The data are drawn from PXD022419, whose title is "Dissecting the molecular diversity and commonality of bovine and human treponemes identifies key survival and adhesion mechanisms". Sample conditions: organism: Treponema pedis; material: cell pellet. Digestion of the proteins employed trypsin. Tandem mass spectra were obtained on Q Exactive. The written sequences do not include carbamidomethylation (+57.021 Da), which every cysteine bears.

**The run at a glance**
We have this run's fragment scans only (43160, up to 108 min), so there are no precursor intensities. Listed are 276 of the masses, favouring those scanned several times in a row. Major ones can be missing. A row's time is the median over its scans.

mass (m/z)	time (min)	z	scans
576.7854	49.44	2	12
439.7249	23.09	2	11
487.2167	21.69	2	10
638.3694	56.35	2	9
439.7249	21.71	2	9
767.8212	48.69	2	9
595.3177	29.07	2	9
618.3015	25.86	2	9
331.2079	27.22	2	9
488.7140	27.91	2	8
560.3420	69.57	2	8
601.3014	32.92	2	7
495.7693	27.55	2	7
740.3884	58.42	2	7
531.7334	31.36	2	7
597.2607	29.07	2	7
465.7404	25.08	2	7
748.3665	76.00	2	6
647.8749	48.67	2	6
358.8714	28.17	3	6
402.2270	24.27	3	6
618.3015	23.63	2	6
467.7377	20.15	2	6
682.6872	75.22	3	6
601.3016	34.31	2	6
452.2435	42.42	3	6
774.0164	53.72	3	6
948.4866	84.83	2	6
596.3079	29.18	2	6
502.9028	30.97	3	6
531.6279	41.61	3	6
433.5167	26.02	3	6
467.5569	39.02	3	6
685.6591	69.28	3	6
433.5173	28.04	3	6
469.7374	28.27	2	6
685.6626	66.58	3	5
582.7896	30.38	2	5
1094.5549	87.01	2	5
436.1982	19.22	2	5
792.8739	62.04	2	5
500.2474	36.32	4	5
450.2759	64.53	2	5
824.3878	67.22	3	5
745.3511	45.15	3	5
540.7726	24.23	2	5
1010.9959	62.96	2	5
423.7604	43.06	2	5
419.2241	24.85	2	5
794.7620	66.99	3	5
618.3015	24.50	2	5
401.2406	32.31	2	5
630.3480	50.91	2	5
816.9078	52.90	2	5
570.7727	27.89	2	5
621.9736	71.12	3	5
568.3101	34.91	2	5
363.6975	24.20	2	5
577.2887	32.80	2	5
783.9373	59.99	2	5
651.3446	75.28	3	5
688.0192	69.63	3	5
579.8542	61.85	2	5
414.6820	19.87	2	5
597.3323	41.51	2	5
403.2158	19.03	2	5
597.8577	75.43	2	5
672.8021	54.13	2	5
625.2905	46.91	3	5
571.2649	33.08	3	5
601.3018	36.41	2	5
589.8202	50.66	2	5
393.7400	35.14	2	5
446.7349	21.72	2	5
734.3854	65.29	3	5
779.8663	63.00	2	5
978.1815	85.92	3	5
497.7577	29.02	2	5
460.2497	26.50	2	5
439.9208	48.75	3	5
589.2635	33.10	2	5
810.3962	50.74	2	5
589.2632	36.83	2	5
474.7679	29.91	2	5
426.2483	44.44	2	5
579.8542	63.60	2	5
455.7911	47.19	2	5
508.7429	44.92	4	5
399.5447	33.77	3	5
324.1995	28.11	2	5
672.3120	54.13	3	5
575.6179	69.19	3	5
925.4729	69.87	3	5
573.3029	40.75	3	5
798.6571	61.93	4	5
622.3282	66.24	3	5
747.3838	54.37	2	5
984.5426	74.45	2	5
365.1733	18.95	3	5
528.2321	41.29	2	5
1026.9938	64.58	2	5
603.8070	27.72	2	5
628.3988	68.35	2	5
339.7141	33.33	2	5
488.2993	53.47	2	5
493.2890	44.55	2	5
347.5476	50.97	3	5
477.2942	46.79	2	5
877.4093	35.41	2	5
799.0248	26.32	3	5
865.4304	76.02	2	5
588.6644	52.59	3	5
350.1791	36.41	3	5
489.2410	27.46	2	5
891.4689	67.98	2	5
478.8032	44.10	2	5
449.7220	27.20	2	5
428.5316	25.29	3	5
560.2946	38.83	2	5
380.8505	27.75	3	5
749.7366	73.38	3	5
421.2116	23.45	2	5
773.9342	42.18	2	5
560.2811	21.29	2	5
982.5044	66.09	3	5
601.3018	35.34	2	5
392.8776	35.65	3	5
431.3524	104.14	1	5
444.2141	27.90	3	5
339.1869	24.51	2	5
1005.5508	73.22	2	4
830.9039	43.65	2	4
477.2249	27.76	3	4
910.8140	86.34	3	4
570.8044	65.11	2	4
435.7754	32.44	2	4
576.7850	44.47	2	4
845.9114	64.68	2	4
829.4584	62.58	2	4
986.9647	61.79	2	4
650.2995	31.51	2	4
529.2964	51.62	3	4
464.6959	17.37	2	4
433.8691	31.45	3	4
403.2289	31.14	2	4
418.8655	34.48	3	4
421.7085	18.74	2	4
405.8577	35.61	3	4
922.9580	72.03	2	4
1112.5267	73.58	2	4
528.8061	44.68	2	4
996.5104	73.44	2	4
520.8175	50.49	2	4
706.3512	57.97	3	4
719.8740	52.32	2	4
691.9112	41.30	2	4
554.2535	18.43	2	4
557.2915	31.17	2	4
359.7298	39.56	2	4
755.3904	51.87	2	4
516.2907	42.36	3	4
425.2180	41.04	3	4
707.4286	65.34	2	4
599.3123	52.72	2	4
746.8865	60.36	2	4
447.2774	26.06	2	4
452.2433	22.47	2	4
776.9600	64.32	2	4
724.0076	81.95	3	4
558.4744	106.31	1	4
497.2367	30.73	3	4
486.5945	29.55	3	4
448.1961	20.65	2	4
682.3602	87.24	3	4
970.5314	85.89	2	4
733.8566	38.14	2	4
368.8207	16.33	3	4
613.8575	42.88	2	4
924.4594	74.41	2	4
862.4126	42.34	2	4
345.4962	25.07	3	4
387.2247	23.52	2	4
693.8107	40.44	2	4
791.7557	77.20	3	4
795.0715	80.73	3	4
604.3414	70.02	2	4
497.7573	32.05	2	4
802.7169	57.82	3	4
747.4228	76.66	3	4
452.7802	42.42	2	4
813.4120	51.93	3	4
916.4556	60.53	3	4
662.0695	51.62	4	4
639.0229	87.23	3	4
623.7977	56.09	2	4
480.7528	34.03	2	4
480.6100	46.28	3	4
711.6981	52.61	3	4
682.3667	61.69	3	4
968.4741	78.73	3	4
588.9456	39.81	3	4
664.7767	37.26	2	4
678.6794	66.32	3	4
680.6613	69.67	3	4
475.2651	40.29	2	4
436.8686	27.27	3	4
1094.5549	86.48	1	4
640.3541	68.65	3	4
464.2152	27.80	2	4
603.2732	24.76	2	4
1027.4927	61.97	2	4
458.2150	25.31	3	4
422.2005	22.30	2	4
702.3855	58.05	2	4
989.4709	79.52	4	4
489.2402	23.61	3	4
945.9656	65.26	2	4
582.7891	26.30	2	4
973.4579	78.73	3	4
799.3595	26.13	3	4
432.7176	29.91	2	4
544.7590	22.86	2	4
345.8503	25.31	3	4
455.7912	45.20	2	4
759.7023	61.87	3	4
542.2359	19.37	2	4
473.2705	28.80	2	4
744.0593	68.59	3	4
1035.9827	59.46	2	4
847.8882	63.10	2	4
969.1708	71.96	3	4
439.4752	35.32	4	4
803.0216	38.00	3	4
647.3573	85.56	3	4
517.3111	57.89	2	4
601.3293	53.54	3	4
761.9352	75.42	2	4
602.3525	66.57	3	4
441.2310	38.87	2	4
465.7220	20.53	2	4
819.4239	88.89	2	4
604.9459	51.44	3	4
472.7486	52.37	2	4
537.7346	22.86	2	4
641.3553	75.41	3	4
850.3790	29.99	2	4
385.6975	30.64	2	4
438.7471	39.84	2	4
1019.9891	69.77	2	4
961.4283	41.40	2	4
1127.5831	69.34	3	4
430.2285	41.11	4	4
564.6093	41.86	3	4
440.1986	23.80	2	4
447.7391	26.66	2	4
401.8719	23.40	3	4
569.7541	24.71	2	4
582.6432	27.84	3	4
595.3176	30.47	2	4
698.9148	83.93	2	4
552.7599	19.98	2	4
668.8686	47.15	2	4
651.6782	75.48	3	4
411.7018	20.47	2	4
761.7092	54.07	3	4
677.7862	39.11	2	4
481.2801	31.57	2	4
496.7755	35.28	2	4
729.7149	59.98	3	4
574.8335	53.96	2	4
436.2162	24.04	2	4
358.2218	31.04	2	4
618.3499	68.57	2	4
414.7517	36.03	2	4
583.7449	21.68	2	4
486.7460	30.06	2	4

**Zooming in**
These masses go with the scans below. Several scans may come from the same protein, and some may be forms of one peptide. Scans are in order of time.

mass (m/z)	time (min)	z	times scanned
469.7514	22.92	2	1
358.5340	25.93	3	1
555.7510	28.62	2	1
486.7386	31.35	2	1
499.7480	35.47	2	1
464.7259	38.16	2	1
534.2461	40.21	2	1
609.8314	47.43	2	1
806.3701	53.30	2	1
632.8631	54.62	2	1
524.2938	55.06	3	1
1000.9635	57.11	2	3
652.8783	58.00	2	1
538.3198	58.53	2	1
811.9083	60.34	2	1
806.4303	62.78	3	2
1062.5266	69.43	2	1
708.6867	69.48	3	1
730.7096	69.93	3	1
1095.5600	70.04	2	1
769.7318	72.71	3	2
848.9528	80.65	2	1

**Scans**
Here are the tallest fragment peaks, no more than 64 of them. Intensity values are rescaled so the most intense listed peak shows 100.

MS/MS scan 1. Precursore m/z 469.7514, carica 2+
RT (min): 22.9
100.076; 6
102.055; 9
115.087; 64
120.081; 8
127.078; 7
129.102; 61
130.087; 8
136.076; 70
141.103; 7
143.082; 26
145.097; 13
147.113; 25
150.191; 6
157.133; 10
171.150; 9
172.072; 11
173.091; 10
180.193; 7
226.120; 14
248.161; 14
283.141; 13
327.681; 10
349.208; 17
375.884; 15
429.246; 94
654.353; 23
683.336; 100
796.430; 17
Proposed peptides:
#1 AAIGNYTTK (confident)
Annotation:
ion	m/z
a2+	115.087
y1-H2O+	129.102
y1-NH3+	130.087
imm(Y)	136.076
b2+	143.082
y1+	147.113
internal-GN	172.072
y2+	248.161
y3+	349.208
y6+	683.336

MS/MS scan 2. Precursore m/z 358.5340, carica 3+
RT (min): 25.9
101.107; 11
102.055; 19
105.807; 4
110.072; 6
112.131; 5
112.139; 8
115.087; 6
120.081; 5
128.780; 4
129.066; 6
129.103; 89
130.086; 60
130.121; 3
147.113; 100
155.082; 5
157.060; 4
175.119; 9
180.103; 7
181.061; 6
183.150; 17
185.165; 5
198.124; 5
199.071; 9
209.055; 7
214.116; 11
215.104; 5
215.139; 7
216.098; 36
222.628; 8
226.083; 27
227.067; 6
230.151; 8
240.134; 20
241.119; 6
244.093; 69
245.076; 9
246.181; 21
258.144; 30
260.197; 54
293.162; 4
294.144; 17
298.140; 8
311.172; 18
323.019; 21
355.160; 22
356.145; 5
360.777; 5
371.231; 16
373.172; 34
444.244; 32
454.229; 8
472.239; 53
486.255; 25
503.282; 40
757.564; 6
Proposed peptides:
#1 KEDVVNEIK (fairly confident)
Annotation:
ion	m/z
a1+	101.107
imm(E)	102.055
y1-H2O+	129.103
y1-NH3+	130.086
y1+	147.113
internal-VN	214.116
internal-DV	215.104
internal-NE-CO	216.098
internal-NE-H2O	226.083
internal-ED-H2O	227.067
a2+	230.151
b2-H2O+	240.134
b2-NH3+	241.119
internal-NE	244.093
internal-ED	245.076
b2+	258.144
y2+	260.197
y5-NH3++	293.162
b3-H2O+	355.160
b3-NH3+	356.145
y3-H2O+	371.231
b3+	373.172
a4+	444.244
b4-H2O+	454.229
b4+	472.239
y4-NH3+	486.255
y4+	503.282

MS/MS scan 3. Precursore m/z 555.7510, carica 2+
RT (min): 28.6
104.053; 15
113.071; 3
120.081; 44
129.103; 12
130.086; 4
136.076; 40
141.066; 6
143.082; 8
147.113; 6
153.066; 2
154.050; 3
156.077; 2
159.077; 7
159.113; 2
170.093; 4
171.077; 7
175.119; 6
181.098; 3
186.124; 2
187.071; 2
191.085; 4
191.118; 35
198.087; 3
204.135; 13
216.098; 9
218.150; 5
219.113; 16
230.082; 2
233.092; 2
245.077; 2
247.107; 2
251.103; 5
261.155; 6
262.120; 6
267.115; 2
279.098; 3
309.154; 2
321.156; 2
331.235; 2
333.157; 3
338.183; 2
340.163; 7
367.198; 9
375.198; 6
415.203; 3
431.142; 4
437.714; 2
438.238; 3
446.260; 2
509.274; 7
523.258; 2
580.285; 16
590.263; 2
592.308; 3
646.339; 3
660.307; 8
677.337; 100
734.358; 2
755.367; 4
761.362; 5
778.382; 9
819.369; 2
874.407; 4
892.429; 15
Proposed peptides:
#1 ADYDEADIAK (fairly confident)
Annotation:
ion	m/z
y1-H2O+	129.103
y1-NH3+	130.086
imm(Y)	136.076
y1+	147.113
a2+	159.077
b2+	187.071
y2+	218.150
y3+	331.235
y4+	446.260
y6+	646.339
y7+	761.362
Probable co-eluting peptide: AFNTPGGQYR/2 at m/z 555.77, with y1+ 175.119, b2+ 219.113, b3+ 333.157, y2+ 338.183, y4+ 523.258, y5+ 580.285, y6+ 677.337, y7+ 778.382, y8+ 892.429

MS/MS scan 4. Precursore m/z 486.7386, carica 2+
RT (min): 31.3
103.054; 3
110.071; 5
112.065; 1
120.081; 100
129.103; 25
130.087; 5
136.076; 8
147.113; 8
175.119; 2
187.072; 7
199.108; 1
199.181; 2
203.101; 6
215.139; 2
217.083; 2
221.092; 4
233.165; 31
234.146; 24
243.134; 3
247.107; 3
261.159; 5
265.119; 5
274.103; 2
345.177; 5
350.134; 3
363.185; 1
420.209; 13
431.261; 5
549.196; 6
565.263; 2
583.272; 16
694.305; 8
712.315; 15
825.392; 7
Proposed peptides:
#1 FLEYGESK (confident)
Annotation:
ion	m/z
imm(F)	120.081
y1-H2O+	129.103
y1-NH3+	130.087
imm(Y)	136.076
y1+	147.113
internal-GE	187.072
internal-LE-CO	215.139
internal-ES	217.083
internal-YG	221.092
a2+	233.165
y2+	234.146
internal-LE	243.134
b2+	261.159
internal-GES	274.103
y3-H2O+	345.177
internal-EYG	350.134
y3+	363.185
y4+	420.209
y5-H2O+	565.263
y5+	583.272
y6-H2O+	694.305
y6+	712.315
y7+	825.392

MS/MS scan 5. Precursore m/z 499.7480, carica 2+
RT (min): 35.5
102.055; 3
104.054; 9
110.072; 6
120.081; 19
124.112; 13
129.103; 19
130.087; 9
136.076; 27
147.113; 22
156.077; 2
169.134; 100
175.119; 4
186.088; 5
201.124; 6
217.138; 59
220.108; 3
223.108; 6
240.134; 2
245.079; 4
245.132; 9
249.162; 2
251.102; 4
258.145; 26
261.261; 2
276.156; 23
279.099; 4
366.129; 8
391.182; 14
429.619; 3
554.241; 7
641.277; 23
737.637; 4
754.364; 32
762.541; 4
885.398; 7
Proposed peptides:
#1 LMLSYDEK (confident)
Annotation:
ion	m/z
imm(E)	102.055
imm(M)	104.054
y1-H2O+	129.103
y1-NH3+	130.087
imm(Y)	136.076
y1+	147.113
internal-LS	201.124
a2+	217.138
internal-SY-CO	223.108
internal-DE	245.079
b2+	245.132
internal-SY	251.102
y2-H2O+	258.145
y2+	276.156
internal-YD	279.099
internal-SYD	366.129
y3+	391.182
y4+	554.241
y5+	641.277
y6+	754.364
y7+	885.398

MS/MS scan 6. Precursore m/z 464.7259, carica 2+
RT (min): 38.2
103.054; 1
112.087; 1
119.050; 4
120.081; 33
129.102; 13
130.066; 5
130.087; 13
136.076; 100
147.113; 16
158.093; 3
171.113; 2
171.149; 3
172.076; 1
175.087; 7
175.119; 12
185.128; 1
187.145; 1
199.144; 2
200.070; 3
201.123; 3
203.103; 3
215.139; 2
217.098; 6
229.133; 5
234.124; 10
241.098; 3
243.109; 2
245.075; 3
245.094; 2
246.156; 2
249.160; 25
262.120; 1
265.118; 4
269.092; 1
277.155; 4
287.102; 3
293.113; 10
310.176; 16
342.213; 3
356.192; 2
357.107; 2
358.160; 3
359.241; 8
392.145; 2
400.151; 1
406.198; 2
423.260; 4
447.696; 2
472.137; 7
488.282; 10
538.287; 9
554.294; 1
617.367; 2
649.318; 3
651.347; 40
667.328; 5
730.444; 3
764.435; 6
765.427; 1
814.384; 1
Proposed peptides:
#1 NFEDLYK (confident)
Annotation:
ion	m/z
imm(F)	120.081
y1-H2O+	129.102
y1-NH3+	130.087
imm(Y)	136.076
y1+	147.113
a2+	234.124
internal-ED	245.075
b2-NH3+	245.094
b2+	262.120
y2+	310.176
internal-EDL	358.160
internal-FED	392.145
y3+	423.260
y4+	538.287
y5-H2O+	649.318
y5+	667.328
Probable co-eluting peptide: YLYEIAR/2 at m/z 464.25, with y1+ 175.119, y2+ 246.156, b2+ 277.155, y3+ 359.241, y4+ 488.282, y5+ 651.347, y6+ 764.435

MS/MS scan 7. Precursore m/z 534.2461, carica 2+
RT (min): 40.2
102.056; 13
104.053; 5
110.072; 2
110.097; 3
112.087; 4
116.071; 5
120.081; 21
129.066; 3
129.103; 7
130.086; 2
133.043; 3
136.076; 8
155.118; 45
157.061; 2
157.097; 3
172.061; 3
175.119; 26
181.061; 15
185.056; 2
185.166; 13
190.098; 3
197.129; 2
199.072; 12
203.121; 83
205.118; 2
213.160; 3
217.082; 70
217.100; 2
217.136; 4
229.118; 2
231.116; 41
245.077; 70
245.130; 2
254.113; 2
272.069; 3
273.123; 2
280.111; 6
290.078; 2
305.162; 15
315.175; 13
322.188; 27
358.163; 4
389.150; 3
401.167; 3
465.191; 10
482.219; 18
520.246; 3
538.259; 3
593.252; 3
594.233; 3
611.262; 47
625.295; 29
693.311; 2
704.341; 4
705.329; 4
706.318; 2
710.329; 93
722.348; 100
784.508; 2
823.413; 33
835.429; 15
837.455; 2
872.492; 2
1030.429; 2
Proposed peptides:
#1 DEIVECFR (confident)
Annotation:
ion	m/z
imm(E)	102.056
imm(R-NH3)	112.087
imm(F)	120.081
imm(C(cam))	133.043
y1+	175.119
internal-IV-CO	185.166
internal-IV	213.160
a2+	217.082
internal-VE	229.118
b2+	245.077
internal-EC-H2O	272.069
internal-EC	290.078
y2-NH3+	305.162
y2+	322.188
b3+	358.163
internal-VEC	389.150
y3-NH3+	465.191
y3+	482.219
y4-H2O+	593.252
y4-NH3+	594.233
y4+	611.262
y5+	710.329
y6+	823.413
Probable co-eluting peptide: VMLPSSEFR/2 at m/z 533.27, with b2+ 231.116, y4+ 538.259, y5+ 625.295, y6+ 722.348, y7+ 835.429

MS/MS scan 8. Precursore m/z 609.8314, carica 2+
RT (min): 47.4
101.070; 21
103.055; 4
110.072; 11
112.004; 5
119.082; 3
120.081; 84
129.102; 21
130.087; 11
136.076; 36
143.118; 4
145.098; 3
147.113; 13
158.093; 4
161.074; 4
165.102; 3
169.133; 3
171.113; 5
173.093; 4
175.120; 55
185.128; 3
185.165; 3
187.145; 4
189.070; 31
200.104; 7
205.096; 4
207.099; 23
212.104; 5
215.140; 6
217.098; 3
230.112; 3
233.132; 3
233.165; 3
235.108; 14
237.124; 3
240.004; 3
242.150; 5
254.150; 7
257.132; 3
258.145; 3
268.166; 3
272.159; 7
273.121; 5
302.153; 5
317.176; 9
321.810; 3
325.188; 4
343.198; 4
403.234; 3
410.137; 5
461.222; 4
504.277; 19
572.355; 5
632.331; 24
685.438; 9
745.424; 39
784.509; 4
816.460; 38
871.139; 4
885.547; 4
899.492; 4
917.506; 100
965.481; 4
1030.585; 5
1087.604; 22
Proposed peptides:
#1 MGITALQTLDR (confident)
Annotation:
ion	m/z
imm(Q)	101.070
internal-GI-CO	143.118
internal-TA-CO	145.098
y1-NH3+	158.093
a2+	161.074
internal-GI	171.113
internal-TA	173.093
y1+	175.120
internal-AL	185.128
internal-IT-CO	187.145
b2+	189.070
internal-QT-H2O	212.104
internal-IT	215.140
internal-QT	230.112
internal-LQ	242.150
internal-GIT-H2O	254.150
internal-GIT	272.159
y2-NH3+	273.121
b3+	302.153
internal-LQT-H2O	325.188
internal-LQT	343.198
y3+	403.234
y4+	504.277
y5+	632.331
y6+	745.424
y7+	816.460
y8-H2O+	899.492
y8+	917.506
y9+	1030.585
y10+	1087.604
Probable co-eluting peptide: FGQTVIVALNR/2 at m/z 609.36, with b2+ 205.096, y5+ 572.355, y6+ 685.438, y7+ 784.509, y8+ 885.547

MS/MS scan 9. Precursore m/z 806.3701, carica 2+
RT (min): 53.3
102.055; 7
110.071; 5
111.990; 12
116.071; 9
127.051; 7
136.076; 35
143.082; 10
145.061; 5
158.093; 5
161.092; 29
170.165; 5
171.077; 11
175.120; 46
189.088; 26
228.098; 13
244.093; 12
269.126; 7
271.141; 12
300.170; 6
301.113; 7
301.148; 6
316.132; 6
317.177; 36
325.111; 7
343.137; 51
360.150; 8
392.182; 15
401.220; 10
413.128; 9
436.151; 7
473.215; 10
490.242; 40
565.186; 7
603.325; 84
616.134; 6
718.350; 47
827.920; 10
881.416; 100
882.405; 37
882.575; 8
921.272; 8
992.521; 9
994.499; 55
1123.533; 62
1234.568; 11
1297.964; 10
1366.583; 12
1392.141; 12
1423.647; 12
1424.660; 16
Proposed peptides:
#1 TSGNEEIYDIWER (confident)
Annotation:
ion	m/z
imm(E)	102.055
internal-SG-H2O	127.051
imm(Y)	136.076
internal-SG	145.061
y1-NH3+	158.093
a2+	161.092
b2-H2O+	171.077
y1+	175.120
b2+	189.088
b3-H2O+	228.098
internal-NE	244.093
internal-IW	300.170
internal-GNE	301.113
b4+	360.150
internal-IYD	392.182
y3-NH3+	473.215
y3+	490.242
y4+	603.325
y5+	718.350
y6+	881.416
y7+	994.499
y8+	1123.533
y9-H2O+	1234.568
y11+	1423.647
y11+ M+1	1424.660

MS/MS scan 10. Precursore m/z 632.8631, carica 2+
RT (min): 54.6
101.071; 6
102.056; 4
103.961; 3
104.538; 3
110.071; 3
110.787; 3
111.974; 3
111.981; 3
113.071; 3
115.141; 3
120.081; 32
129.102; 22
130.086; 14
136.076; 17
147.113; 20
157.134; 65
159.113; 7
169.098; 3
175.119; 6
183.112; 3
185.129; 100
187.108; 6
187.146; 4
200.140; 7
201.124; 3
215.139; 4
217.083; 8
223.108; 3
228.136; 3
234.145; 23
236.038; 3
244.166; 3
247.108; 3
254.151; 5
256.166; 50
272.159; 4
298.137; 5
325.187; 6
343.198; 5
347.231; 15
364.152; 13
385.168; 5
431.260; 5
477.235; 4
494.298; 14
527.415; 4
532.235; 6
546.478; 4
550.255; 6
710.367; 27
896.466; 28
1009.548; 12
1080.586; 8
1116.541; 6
Proposed peptides:
#1 IAALSVSEFISK (confident)
Annotation:
ion	m/z
imm(E)	102.056
imm(F)	120.081
y1-H2O+	129.102
y1-NH3+	130.086
y1+	147.113
a2+	157.134
internal-SV-CO	159.113
internal-SV-H2O	169.098
internal-LS-H2O	183.112
b2+	185.129
internal-SV	187.108
internal-LS	201.124
internal-SE	217.083
y2+	234.145
internal-ALS-H2O	254.151
b3+	256.166
internal-ALS	272.159
internal-AALS	343.198
y3+	347.231
internal-SEF	364.152
internal-SEFI	477.235
y4+	494.298
y6+	710.367
y8+	896.466
y9+	1009.548
y10+	1080.586

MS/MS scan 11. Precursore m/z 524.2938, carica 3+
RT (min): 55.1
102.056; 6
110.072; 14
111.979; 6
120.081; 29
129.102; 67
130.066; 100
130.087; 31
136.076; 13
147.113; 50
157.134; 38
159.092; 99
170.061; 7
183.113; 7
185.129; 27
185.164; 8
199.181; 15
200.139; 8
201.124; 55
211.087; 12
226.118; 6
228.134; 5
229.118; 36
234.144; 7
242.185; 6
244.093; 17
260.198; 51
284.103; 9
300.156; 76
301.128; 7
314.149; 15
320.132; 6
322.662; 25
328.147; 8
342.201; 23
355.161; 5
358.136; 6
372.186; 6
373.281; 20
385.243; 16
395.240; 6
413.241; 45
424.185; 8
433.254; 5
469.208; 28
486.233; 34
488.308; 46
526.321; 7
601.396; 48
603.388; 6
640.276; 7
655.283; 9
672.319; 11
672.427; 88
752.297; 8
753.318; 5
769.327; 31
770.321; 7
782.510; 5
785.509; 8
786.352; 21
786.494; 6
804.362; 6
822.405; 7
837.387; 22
Proposed peptides:
#1 KNENWNIAIDILK (confident)
Annotation:
ion	m/z
imm(E)	102.056
y1-H2O+	129.102
y1-NH3+	130.087
y1+	147.113
internal-IA-CO	157.134
imm(W)	159.092
internal-IA	185.129
internal-NI-CO	200.139
internal-ID-CO	201.124
b2-NH3+	226.118
internal-NI	228.134
internal-ID	229.118
y2-H2O+	242.185
internal-NE	244.093
y2+	260.198
internal-AID	300.156
internal-NW	301.128
b5-NH3++	328.147
internal-IDI	342.201
b3-NH3+	355.161
internal-NEN	358.136
b3+	372.186
y3+	373.281
internal-IAID	413.241
b4-NH3+	469.208
b4+	486.233
y4+	488.308
y5+	601.396
b5-NH3+	655.283
b5+	672.319
y6+	672.427
b6-NH3+	769.327
y7+	785.509
b6+	786.352

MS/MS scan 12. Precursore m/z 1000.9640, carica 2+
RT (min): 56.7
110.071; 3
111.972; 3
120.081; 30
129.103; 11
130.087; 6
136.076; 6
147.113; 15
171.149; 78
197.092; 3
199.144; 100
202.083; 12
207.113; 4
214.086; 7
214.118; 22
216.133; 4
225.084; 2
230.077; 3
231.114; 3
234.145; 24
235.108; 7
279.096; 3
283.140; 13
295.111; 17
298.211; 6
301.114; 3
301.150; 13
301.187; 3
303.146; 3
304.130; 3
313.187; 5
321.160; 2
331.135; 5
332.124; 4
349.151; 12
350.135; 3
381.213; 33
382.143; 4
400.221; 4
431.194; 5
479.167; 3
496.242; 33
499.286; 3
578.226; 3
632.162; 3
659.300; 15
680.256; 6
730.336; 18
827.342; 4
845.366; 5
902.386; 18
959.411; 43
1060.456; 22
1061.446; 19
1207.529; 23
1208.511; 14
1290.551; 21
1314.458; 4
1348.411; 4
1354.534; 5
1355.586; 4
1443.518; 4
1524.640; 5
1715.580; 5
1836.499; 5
Proposed peptides: unknown
A peptide near this m/z would explain some peaks: VVVNSFM[Oxidation]FTGGDAYDFSK/2 at m/z 1000.46, with y1+ 147.113, b2+ 199.144, y2+ 234.145, b3+ 298.211, y3+ 381.213, y4+ 496.242, b5+ 499.286, y5+ 659.300, y6+ 730.336, y7+ 845.366, y8+ 902.386, y9+ 959.411, y10+ 1060.456, y11+ 1207.529

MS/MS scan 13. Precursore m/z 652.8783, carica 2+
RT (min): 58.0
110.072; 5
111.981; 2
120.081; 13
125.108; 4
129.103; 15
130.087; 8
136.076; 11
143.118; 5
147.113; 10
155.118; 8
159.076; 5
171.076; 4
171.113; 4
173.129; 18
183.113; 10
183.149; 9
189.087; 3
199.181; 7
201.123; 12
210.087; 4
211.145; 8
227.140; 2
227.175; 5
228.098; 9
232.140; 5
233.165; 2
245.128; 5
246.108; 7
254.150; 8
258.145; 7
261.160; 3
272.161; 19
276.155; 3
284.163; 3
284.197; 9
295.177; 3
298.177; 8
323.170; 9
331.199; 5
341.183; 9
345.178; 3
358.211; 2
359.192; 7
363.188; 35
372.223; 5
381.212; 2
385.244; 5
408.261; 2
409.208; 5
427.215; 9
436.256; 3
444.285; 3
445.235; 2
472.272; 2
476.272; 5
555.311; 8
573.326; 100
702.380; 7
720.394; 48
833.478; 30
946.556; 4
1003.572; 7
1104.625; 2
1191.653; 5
Proposed peptides:
#1 TVLLPFTGLSEK (leaning)
#2 KETIVYVEPVK (doubtful)
Annotation (first sequence):
ion	m/z
imm(F)	120.081
y1-H2O+	129.103
y1-NH3+	130.087
y1+	147.113
a2+	173.129
b2-H2O+	183.113
b2+	201.123
internal-TGL-H2O	254.150
y2-H2O+	258.145
internal-TGL	272.161
y2+	276.155
y3-H2O+	345.178
internal-LPF	358.211
internal-TGLS	359.192
y3+	363.188
y4+	476.272
y10+	1104.625

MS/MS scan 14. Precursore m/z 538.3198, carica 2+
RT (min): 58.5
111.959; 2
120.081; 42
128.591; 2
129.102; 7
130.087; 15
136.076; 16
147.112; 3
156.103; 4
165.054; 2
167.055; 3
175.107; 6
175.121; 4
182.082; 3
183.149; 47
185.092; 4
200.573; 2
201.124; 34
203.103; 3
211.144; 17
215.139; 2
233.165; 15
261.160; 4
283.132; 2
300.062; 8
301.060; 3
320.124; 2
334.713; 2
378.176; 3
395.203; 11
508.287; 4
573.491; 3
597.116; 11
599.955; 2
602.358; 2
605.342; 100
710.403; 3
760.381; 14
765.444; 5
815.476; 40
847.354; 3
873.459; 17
Proposed peptides:
#1 LFPLPLYGR (leaning)
Annotation:
ion	m/z
imm(F)	120.081
imm(Y)	136.076
y1+	175.121
internal-PL-CO	183.149
internal-PL	211.144
a2+	233.165
b2+	261.160
y3-NH3+	378.176
y3+	395.203
y4+	508.287
y5+	605.342
y7+	815.476

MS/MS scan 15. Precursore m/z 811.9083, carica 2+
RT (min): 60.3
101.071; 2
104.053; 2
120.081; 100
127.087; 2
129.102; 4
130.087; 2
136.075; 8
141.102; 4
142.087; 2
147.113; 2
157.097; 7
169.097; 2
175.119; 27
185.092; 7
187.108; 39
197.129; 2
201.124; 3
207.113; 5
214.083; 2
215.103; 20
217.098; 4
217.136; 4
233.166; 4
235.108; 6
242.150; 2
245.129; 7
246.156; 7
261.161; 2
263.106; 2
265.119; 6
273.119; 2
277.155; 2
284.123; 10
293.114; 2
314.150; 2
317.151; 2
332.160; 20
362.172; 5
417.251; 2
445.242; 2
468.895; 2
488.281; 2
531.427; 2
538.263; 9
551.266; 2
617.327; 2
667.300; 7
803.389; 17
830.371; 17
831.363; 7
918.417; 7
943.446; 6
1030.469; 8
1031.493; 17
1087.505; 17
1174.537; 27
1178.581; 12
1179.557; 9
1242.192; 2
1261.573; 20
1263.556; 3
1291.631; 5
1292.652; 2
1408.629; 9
Proposed peptides:
#1 SPFIFIDGEEIEAR (confident)
Annotation:
ion	m/z
imm(F)	120.081
a2+	157.097
y1+	175.119
b2+	185.092
internal-PF-CO	217.136
internal-FI-CO	233.166
internal-PF	245.129
y2+	246.156
internal-FI	261.161
b3-H2O+	314.150
b3+	332.160
a4+	417.251
b4+	445.242
y4+	488.281
y5+	617.327
y7+	803.389
y8+	918.417
y9+	1031.493
y10+	1178.581

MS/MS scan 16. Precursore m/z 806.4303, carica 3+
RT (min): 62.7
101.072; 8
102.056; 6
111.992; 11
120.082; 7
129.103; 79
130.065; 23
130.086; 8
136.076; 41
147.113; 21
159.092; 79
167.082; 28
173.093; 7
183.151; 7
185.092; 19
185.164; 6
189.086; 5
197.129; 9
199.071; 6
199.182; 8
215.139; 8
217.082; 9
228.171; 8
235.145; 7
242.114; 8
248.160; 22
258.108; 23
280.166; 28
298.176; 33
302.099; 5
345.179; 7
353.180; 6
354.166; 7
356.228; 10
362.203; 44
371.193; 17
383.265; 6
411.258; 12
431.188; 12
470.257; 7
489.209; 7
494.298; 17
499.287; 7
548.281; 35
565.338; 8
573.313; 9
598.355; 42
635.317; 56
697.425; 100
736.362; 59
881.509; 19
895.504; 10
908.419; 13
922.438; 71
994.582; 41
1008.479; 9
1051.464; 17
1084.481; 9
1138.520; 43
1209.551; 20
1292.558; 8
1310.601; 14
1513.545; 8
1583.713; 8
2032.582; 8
Proposed peptides:
#1 VKQELVPSLLTASEWTSWNTK (confident)
Annotation:
ion	m/z
imm(Q)	101.072
imm(E)	102.056
y1-H2O+	129.103
y1-NH3+	130.086
y1+	147.113
imm(W)	159.092
internal-PS-H2O	167.082
y3-NH3++	173.093
internal-PS	185.092
internal-TS	189.086
internal-VP	197.129
internal-SE-H2O	199.071
internal-LT	215.139
internal-SE	217.082
b2+	228.171
y2+	248.160
internal-QE	258.108
internal-PSL-H2O	280.166
internal-PSL	298.176
y3-NH3+	345.179
internal-QEL-H2O	353.180
b3+	356.228
y3+	362.203
internal-QEL	371.193
internal-PSLL	411.258
internal-QELV	470.257
internal-TSWN	489.209
internal-KQEL	499.287
y4+	548.281
b5+	598.355
y5+	635.317
b6+	697.425
y6+	736.362
b8+	881.509
y7+	922.438
b9+	994.582
y9+	1138.520
y10+	1209.551
y11+	1310.601

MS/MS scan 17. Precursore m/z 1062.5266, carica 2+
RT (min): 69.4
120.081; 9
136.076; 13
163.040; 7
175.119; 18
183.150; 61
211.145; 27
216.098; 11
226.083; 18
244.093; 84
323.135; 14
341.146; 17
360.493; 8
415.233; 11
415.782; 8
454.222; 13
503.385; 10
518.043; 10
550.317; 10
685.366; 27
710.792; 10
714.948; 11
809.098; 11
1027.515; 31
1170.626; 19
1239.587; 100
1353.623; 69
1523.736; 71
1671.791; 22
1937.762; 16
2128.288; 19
Proposed peptides:
#1 ENPIFGINPDNIDFYTVR (confident)
Annotation:
ion	m/z
imm(F)	120.081
imm(Y)	136.076
y1+	175.119
internal-PI-CO	183.150
internal-PI	211.145
a2+	216.098
b2-H2O+	226.083
b2+	244.093
b3-H2O+	323.135
b3+	341.146
internal-PIFG	415.233
b4+	454.222
y5+	685.366
y8+	1027.515
y10+	1239.587
y11+	1353.623
y13+	1523.736

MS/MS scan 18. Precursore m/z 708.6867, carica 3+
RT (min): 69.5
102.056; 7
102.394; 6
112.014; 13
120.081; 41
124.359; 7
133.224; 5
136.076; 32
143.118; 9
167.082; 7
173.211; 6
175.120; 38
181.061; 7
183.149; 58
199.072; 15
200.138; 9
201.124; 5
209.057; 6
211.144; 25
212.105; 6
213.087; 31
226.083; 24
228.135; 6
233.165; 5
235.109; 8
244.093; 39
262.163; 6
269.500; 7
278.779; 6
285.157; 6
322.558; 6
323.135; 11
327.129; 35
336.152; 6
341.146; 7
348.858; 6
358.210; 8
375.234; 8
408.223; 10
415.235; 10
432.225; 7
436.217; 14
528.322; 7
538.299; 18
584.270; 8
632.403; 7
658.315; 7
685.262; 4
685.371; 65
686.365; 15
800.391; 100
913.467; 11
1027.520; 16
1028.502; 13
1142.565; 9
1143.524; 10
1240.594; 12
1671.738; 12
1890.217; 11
The same neutral mass as scan 17, at another charge and at about the same time. Recurring here: that scan's b2+, b3+, y1+, y5+ and y8+.
Proposed peptides:
#1 ENPIFGINPDNIDFYTVR (confident)
Annotation:
ion	m/z
a1+	102.056
imm(F)	120.081
imm(Y)	136.076
y1+	175.120
internal-PI-CO	183.149
internal-IN-CO	200.138
internal-TV	201.124
internal-PI	211.144
internal-NP	212.105
internal-PD	213.087
b2-H2O+	226.083
internal-IN	228.135
b2+	244.093
internal-GIN	285.157
b3-H2O+	323.135
internal-NPD	327.129
b3+	341.146
y3-NH3+	358.210
y3+	375.234
internal-PIFG	415.235
internal-FGIN	432.225
b4-H2O+	436.217
y4+	538.299
b5-NH3+	584.270
b6+	658.315
y5+	685.371
y6+	800.391
y7+	913.467
y8+	1027.520
y9+	1142.565

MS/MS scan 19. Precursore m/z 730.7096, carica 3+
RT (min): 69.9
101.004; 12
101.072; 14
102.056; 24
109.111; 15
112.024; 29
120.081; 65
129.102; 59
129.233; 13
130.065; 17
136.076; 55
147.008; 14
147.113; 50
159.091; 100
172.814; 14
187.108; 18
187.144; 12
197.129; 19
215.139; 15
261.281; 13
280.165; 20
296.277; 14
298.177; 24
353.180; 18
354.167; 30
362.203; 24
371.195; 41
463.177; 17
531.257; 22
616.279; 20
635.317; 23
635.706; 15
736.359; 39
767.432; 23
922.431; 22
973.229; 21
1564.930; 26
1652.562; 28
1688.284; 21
Compared with scan 16, this peptide measures about 227.16 Da lighter. Recurring here: scan 16's y1+, y3+, y5+, y6+ and y7+. Shifted by that mass: scan 16's b5+ to 371.195 (b3+ here), b9+ to 767.432 (b7+ here).
Proposed peptides:
#1 QELVPSLLTASEWTSWNTK (fairly confident)
Annotation:
ion	m/z
a1+	101.072
imm(E)	102.056
y1-H2O+	129.102
y1+	147.113
imm(W)	159.091
internal-LT-CO	187.144
internal-VP	197.129
internal-LT	215.139
internal-PSL-H2O	280.165
internal-PSL	298.177
b3-H2O+	353.180
b3-NH3+	354.167
y3+	362.203
b3+	371.195
y4-NH3+	531.257
y5+	635.317
y6+	736.359
b7+	767.432
y7+	922.431

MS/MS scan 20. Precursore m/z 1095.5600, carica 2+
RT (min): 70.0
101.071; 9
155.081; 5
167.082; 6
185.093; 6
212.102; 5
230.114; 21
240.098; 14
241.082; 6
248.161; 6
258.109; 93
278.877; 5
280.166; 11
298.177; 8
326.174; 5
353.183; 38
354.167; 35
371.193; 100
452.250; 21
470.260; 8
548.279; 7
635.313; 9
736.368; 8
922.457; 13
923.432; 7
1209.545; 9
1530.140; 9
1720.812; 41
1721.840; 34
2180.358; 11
Same neutral mass as scan 19, in a different charge state and at about the same time. Shared peaks include scan 19's b3+, y5+ and y6+.
Proposed peptides:
#1 QELVPSLLTASEWTSWNTK (confident)
Annotation:
ion	m/z
a1+	101.071
internal-PS-H2O	167.082
internal-PS	185.093
a2+	230.114
b2-H2O+	240.098
b2-NH3+	241.082
y2+	248.161
b2+	258.109
internal-PSL-H2O	280.166
internal-PSL	298.177
b3-H2O+	353.183
b3-NH3+	354.167
b3+	371.193
b4-H2O+	452.250
b4+	470.260
y4+	548.279
y5+	635.313
y6+	736.368
y7+	922.457
y10+	1209.545

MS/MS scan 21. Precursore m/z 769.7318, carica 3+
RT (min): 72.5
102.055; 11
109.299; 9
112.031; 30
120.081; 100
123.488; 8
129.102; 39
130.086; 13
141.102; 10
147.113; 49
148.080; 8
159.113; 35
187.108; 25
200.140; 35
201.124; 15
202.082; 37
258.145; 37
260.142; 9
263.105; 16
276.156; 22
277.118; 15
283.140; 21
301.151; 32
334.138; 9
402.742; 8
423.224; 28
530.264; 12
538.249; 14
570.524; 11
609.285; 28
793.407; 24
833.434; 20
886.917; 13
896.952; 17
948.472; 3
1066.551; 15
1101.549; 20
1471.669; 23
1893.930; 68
Proposed peptides:
#1 VSNLTQAWRPVFDAIADFEK (confident)
Annotation:
ion	m/z
imm(E)	102.055
imm(F)	120.081
y1-H2O+	129.102
y1-NH3+	130.086
y1+	147.113
a2+	159.113
b2+	187.108
internal-SN	202.082
y2-H2O+	258.145
y2+	276.156
internal-FE	277.118
b3-H2O+	283.140
b3+	301.151
internal-FDA	334.138
y3+	423.224
internal-PVFDA	530.264
y4+	538.249
y5+	609.285
y7+	793.407
y15++	896.952
y16+	1893.930

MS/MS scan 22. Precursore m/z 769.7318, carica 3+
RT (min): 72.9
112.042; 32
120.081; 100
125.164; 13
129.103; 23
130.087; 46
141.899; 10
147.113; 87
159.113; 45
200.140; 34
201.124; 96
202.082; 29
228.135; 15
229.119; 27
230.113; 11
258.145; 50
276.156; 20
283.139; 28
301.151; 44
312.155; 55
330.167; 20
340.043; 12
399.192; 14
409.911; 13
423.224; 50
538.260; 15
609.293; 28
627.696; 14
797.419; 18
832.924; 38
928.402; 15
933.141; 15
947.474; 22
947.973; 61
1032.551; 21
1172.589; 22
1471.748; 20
Same precursor as scan 21 and at about the same time. Recurring here: that scan's b3+, y1+, y2+, y3+, y4+ and y5+.
Proposed peptides:
#1 VSNLTQAWRPVFDAIADFEK (fairly confident)
Annotation:
ion	m/z
imm(F)	120.081
y1-H2O+	129.103
y1-NH3+	130.087
y1+	147.113
a2+	159.113
internal-NL-CO	200.140
internal-SN	202.082
internal-NL	228.135
internal-TQ	230.113
y2-H2O+	258.145
y2+	276.156
b3-H2O+	283.139
b3+	301.151
y3+	423.224
y4+	538.260
y5+	609.293
y13++	797.419
y14++	832.924
y16++	947.474

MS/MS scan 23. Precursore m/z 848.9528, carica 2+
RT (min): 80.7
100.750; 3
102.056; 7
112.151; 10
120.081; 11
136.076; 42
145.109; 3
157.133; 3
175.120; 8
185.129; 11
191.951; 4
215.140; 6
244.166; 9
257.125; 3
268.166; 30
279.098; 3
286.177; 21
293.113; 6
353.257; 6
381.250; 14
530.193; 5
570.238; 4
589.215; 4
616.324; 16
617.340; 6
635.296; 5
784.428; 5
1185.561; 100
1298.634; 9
Proposed peptides:
#1 LATLIPDEIDFFFR (fairly confident)
Annotation:
ion	m/z
imm(E)	102.056
imm(F)	120.081
a2+	157.133
y1+	175.120
b2+	185.129
internal-TL	215.140
b3-H2O+	268.166
b3+	286.177
b4-H2O+	381.250
internal-PDEID	570.238
y4+	616.324
y9+	1185.561
y10+	1298.634

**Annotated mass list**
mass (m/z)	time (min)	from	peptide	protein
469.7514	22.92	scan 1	AAIGNYTTK	greA
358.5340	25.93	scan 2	KEDVVNEIK	greA
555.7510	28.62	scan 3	ADYDEADIAK	greA
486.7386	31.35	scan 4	FLEYGESK	greA
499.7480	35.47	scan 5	LMLSYDEK	greA
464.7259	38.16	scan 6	NFEDLYK	greA
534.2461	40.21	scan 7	DEIVECFR	greA
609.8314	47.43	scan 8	MGITALQTLDR	greA
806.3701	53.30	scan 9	TSGNEEIYDIWER	greA
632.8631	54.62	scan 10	IAALSVSEFISK	ATP-dependent helicase HrpA (S6A7Z8)
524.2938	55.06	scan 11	KNENWNIAIDILK	greA
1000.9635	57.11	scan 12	unknown	-
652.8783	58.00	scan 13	TVLLPFTGLSEK (uncertain)	-
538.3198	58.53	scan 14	LFPLPLYGR (uncertain)	ATP-dependent helicase HrpA (S6A7Z8), if the peptide is right
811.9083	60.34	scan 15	SPFIFIDGEEIEAR	ATP-dependent helicase HrpA (S6A7Z8)
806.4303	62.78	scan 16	VKQELVPSLLTASEWTSWNTK	greA
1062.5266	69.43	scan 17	ENPIFGINPDNIDFYTVR	greA
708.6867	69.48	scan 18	ENPIFGINPDNIDFYTVR	greA
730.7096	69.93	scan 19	QELVPSLLTASEWTSWNTK	greA
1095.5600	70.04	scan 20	QELVPSLLTASEWTSWNTK	greA
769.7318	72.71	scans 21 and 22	VSNLTQAWRPVFDAIADFEK	greA
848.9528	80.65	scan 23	LATLIPDEIDFFFR	greA

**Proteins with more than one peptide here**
- Scans 1, 2, 3, 4, 5, 6, 7, 8, 9, 11, 16, 17, 18, 19, 20, 21, 22 and 23: 15 peptides of Transcription elongation factor GreA (greA, S5ZYJ4, Treponema pedis). These scans cover residues 10-25, 32-40, 98-105, 117-129, 133-142, 184-197, 224-244, 250-257, 272-291, 335-345, 388-408 and 415-432 of its 891 residues.
- Scans 10 and 15: 2 peptides of ATP-dependent helicase HrpA (TPE_0463, S6A7Z8, Treponema pedis). These scans cover residues 62-73 and 471-484 of its 851 residues. Scan 14 may belong here too.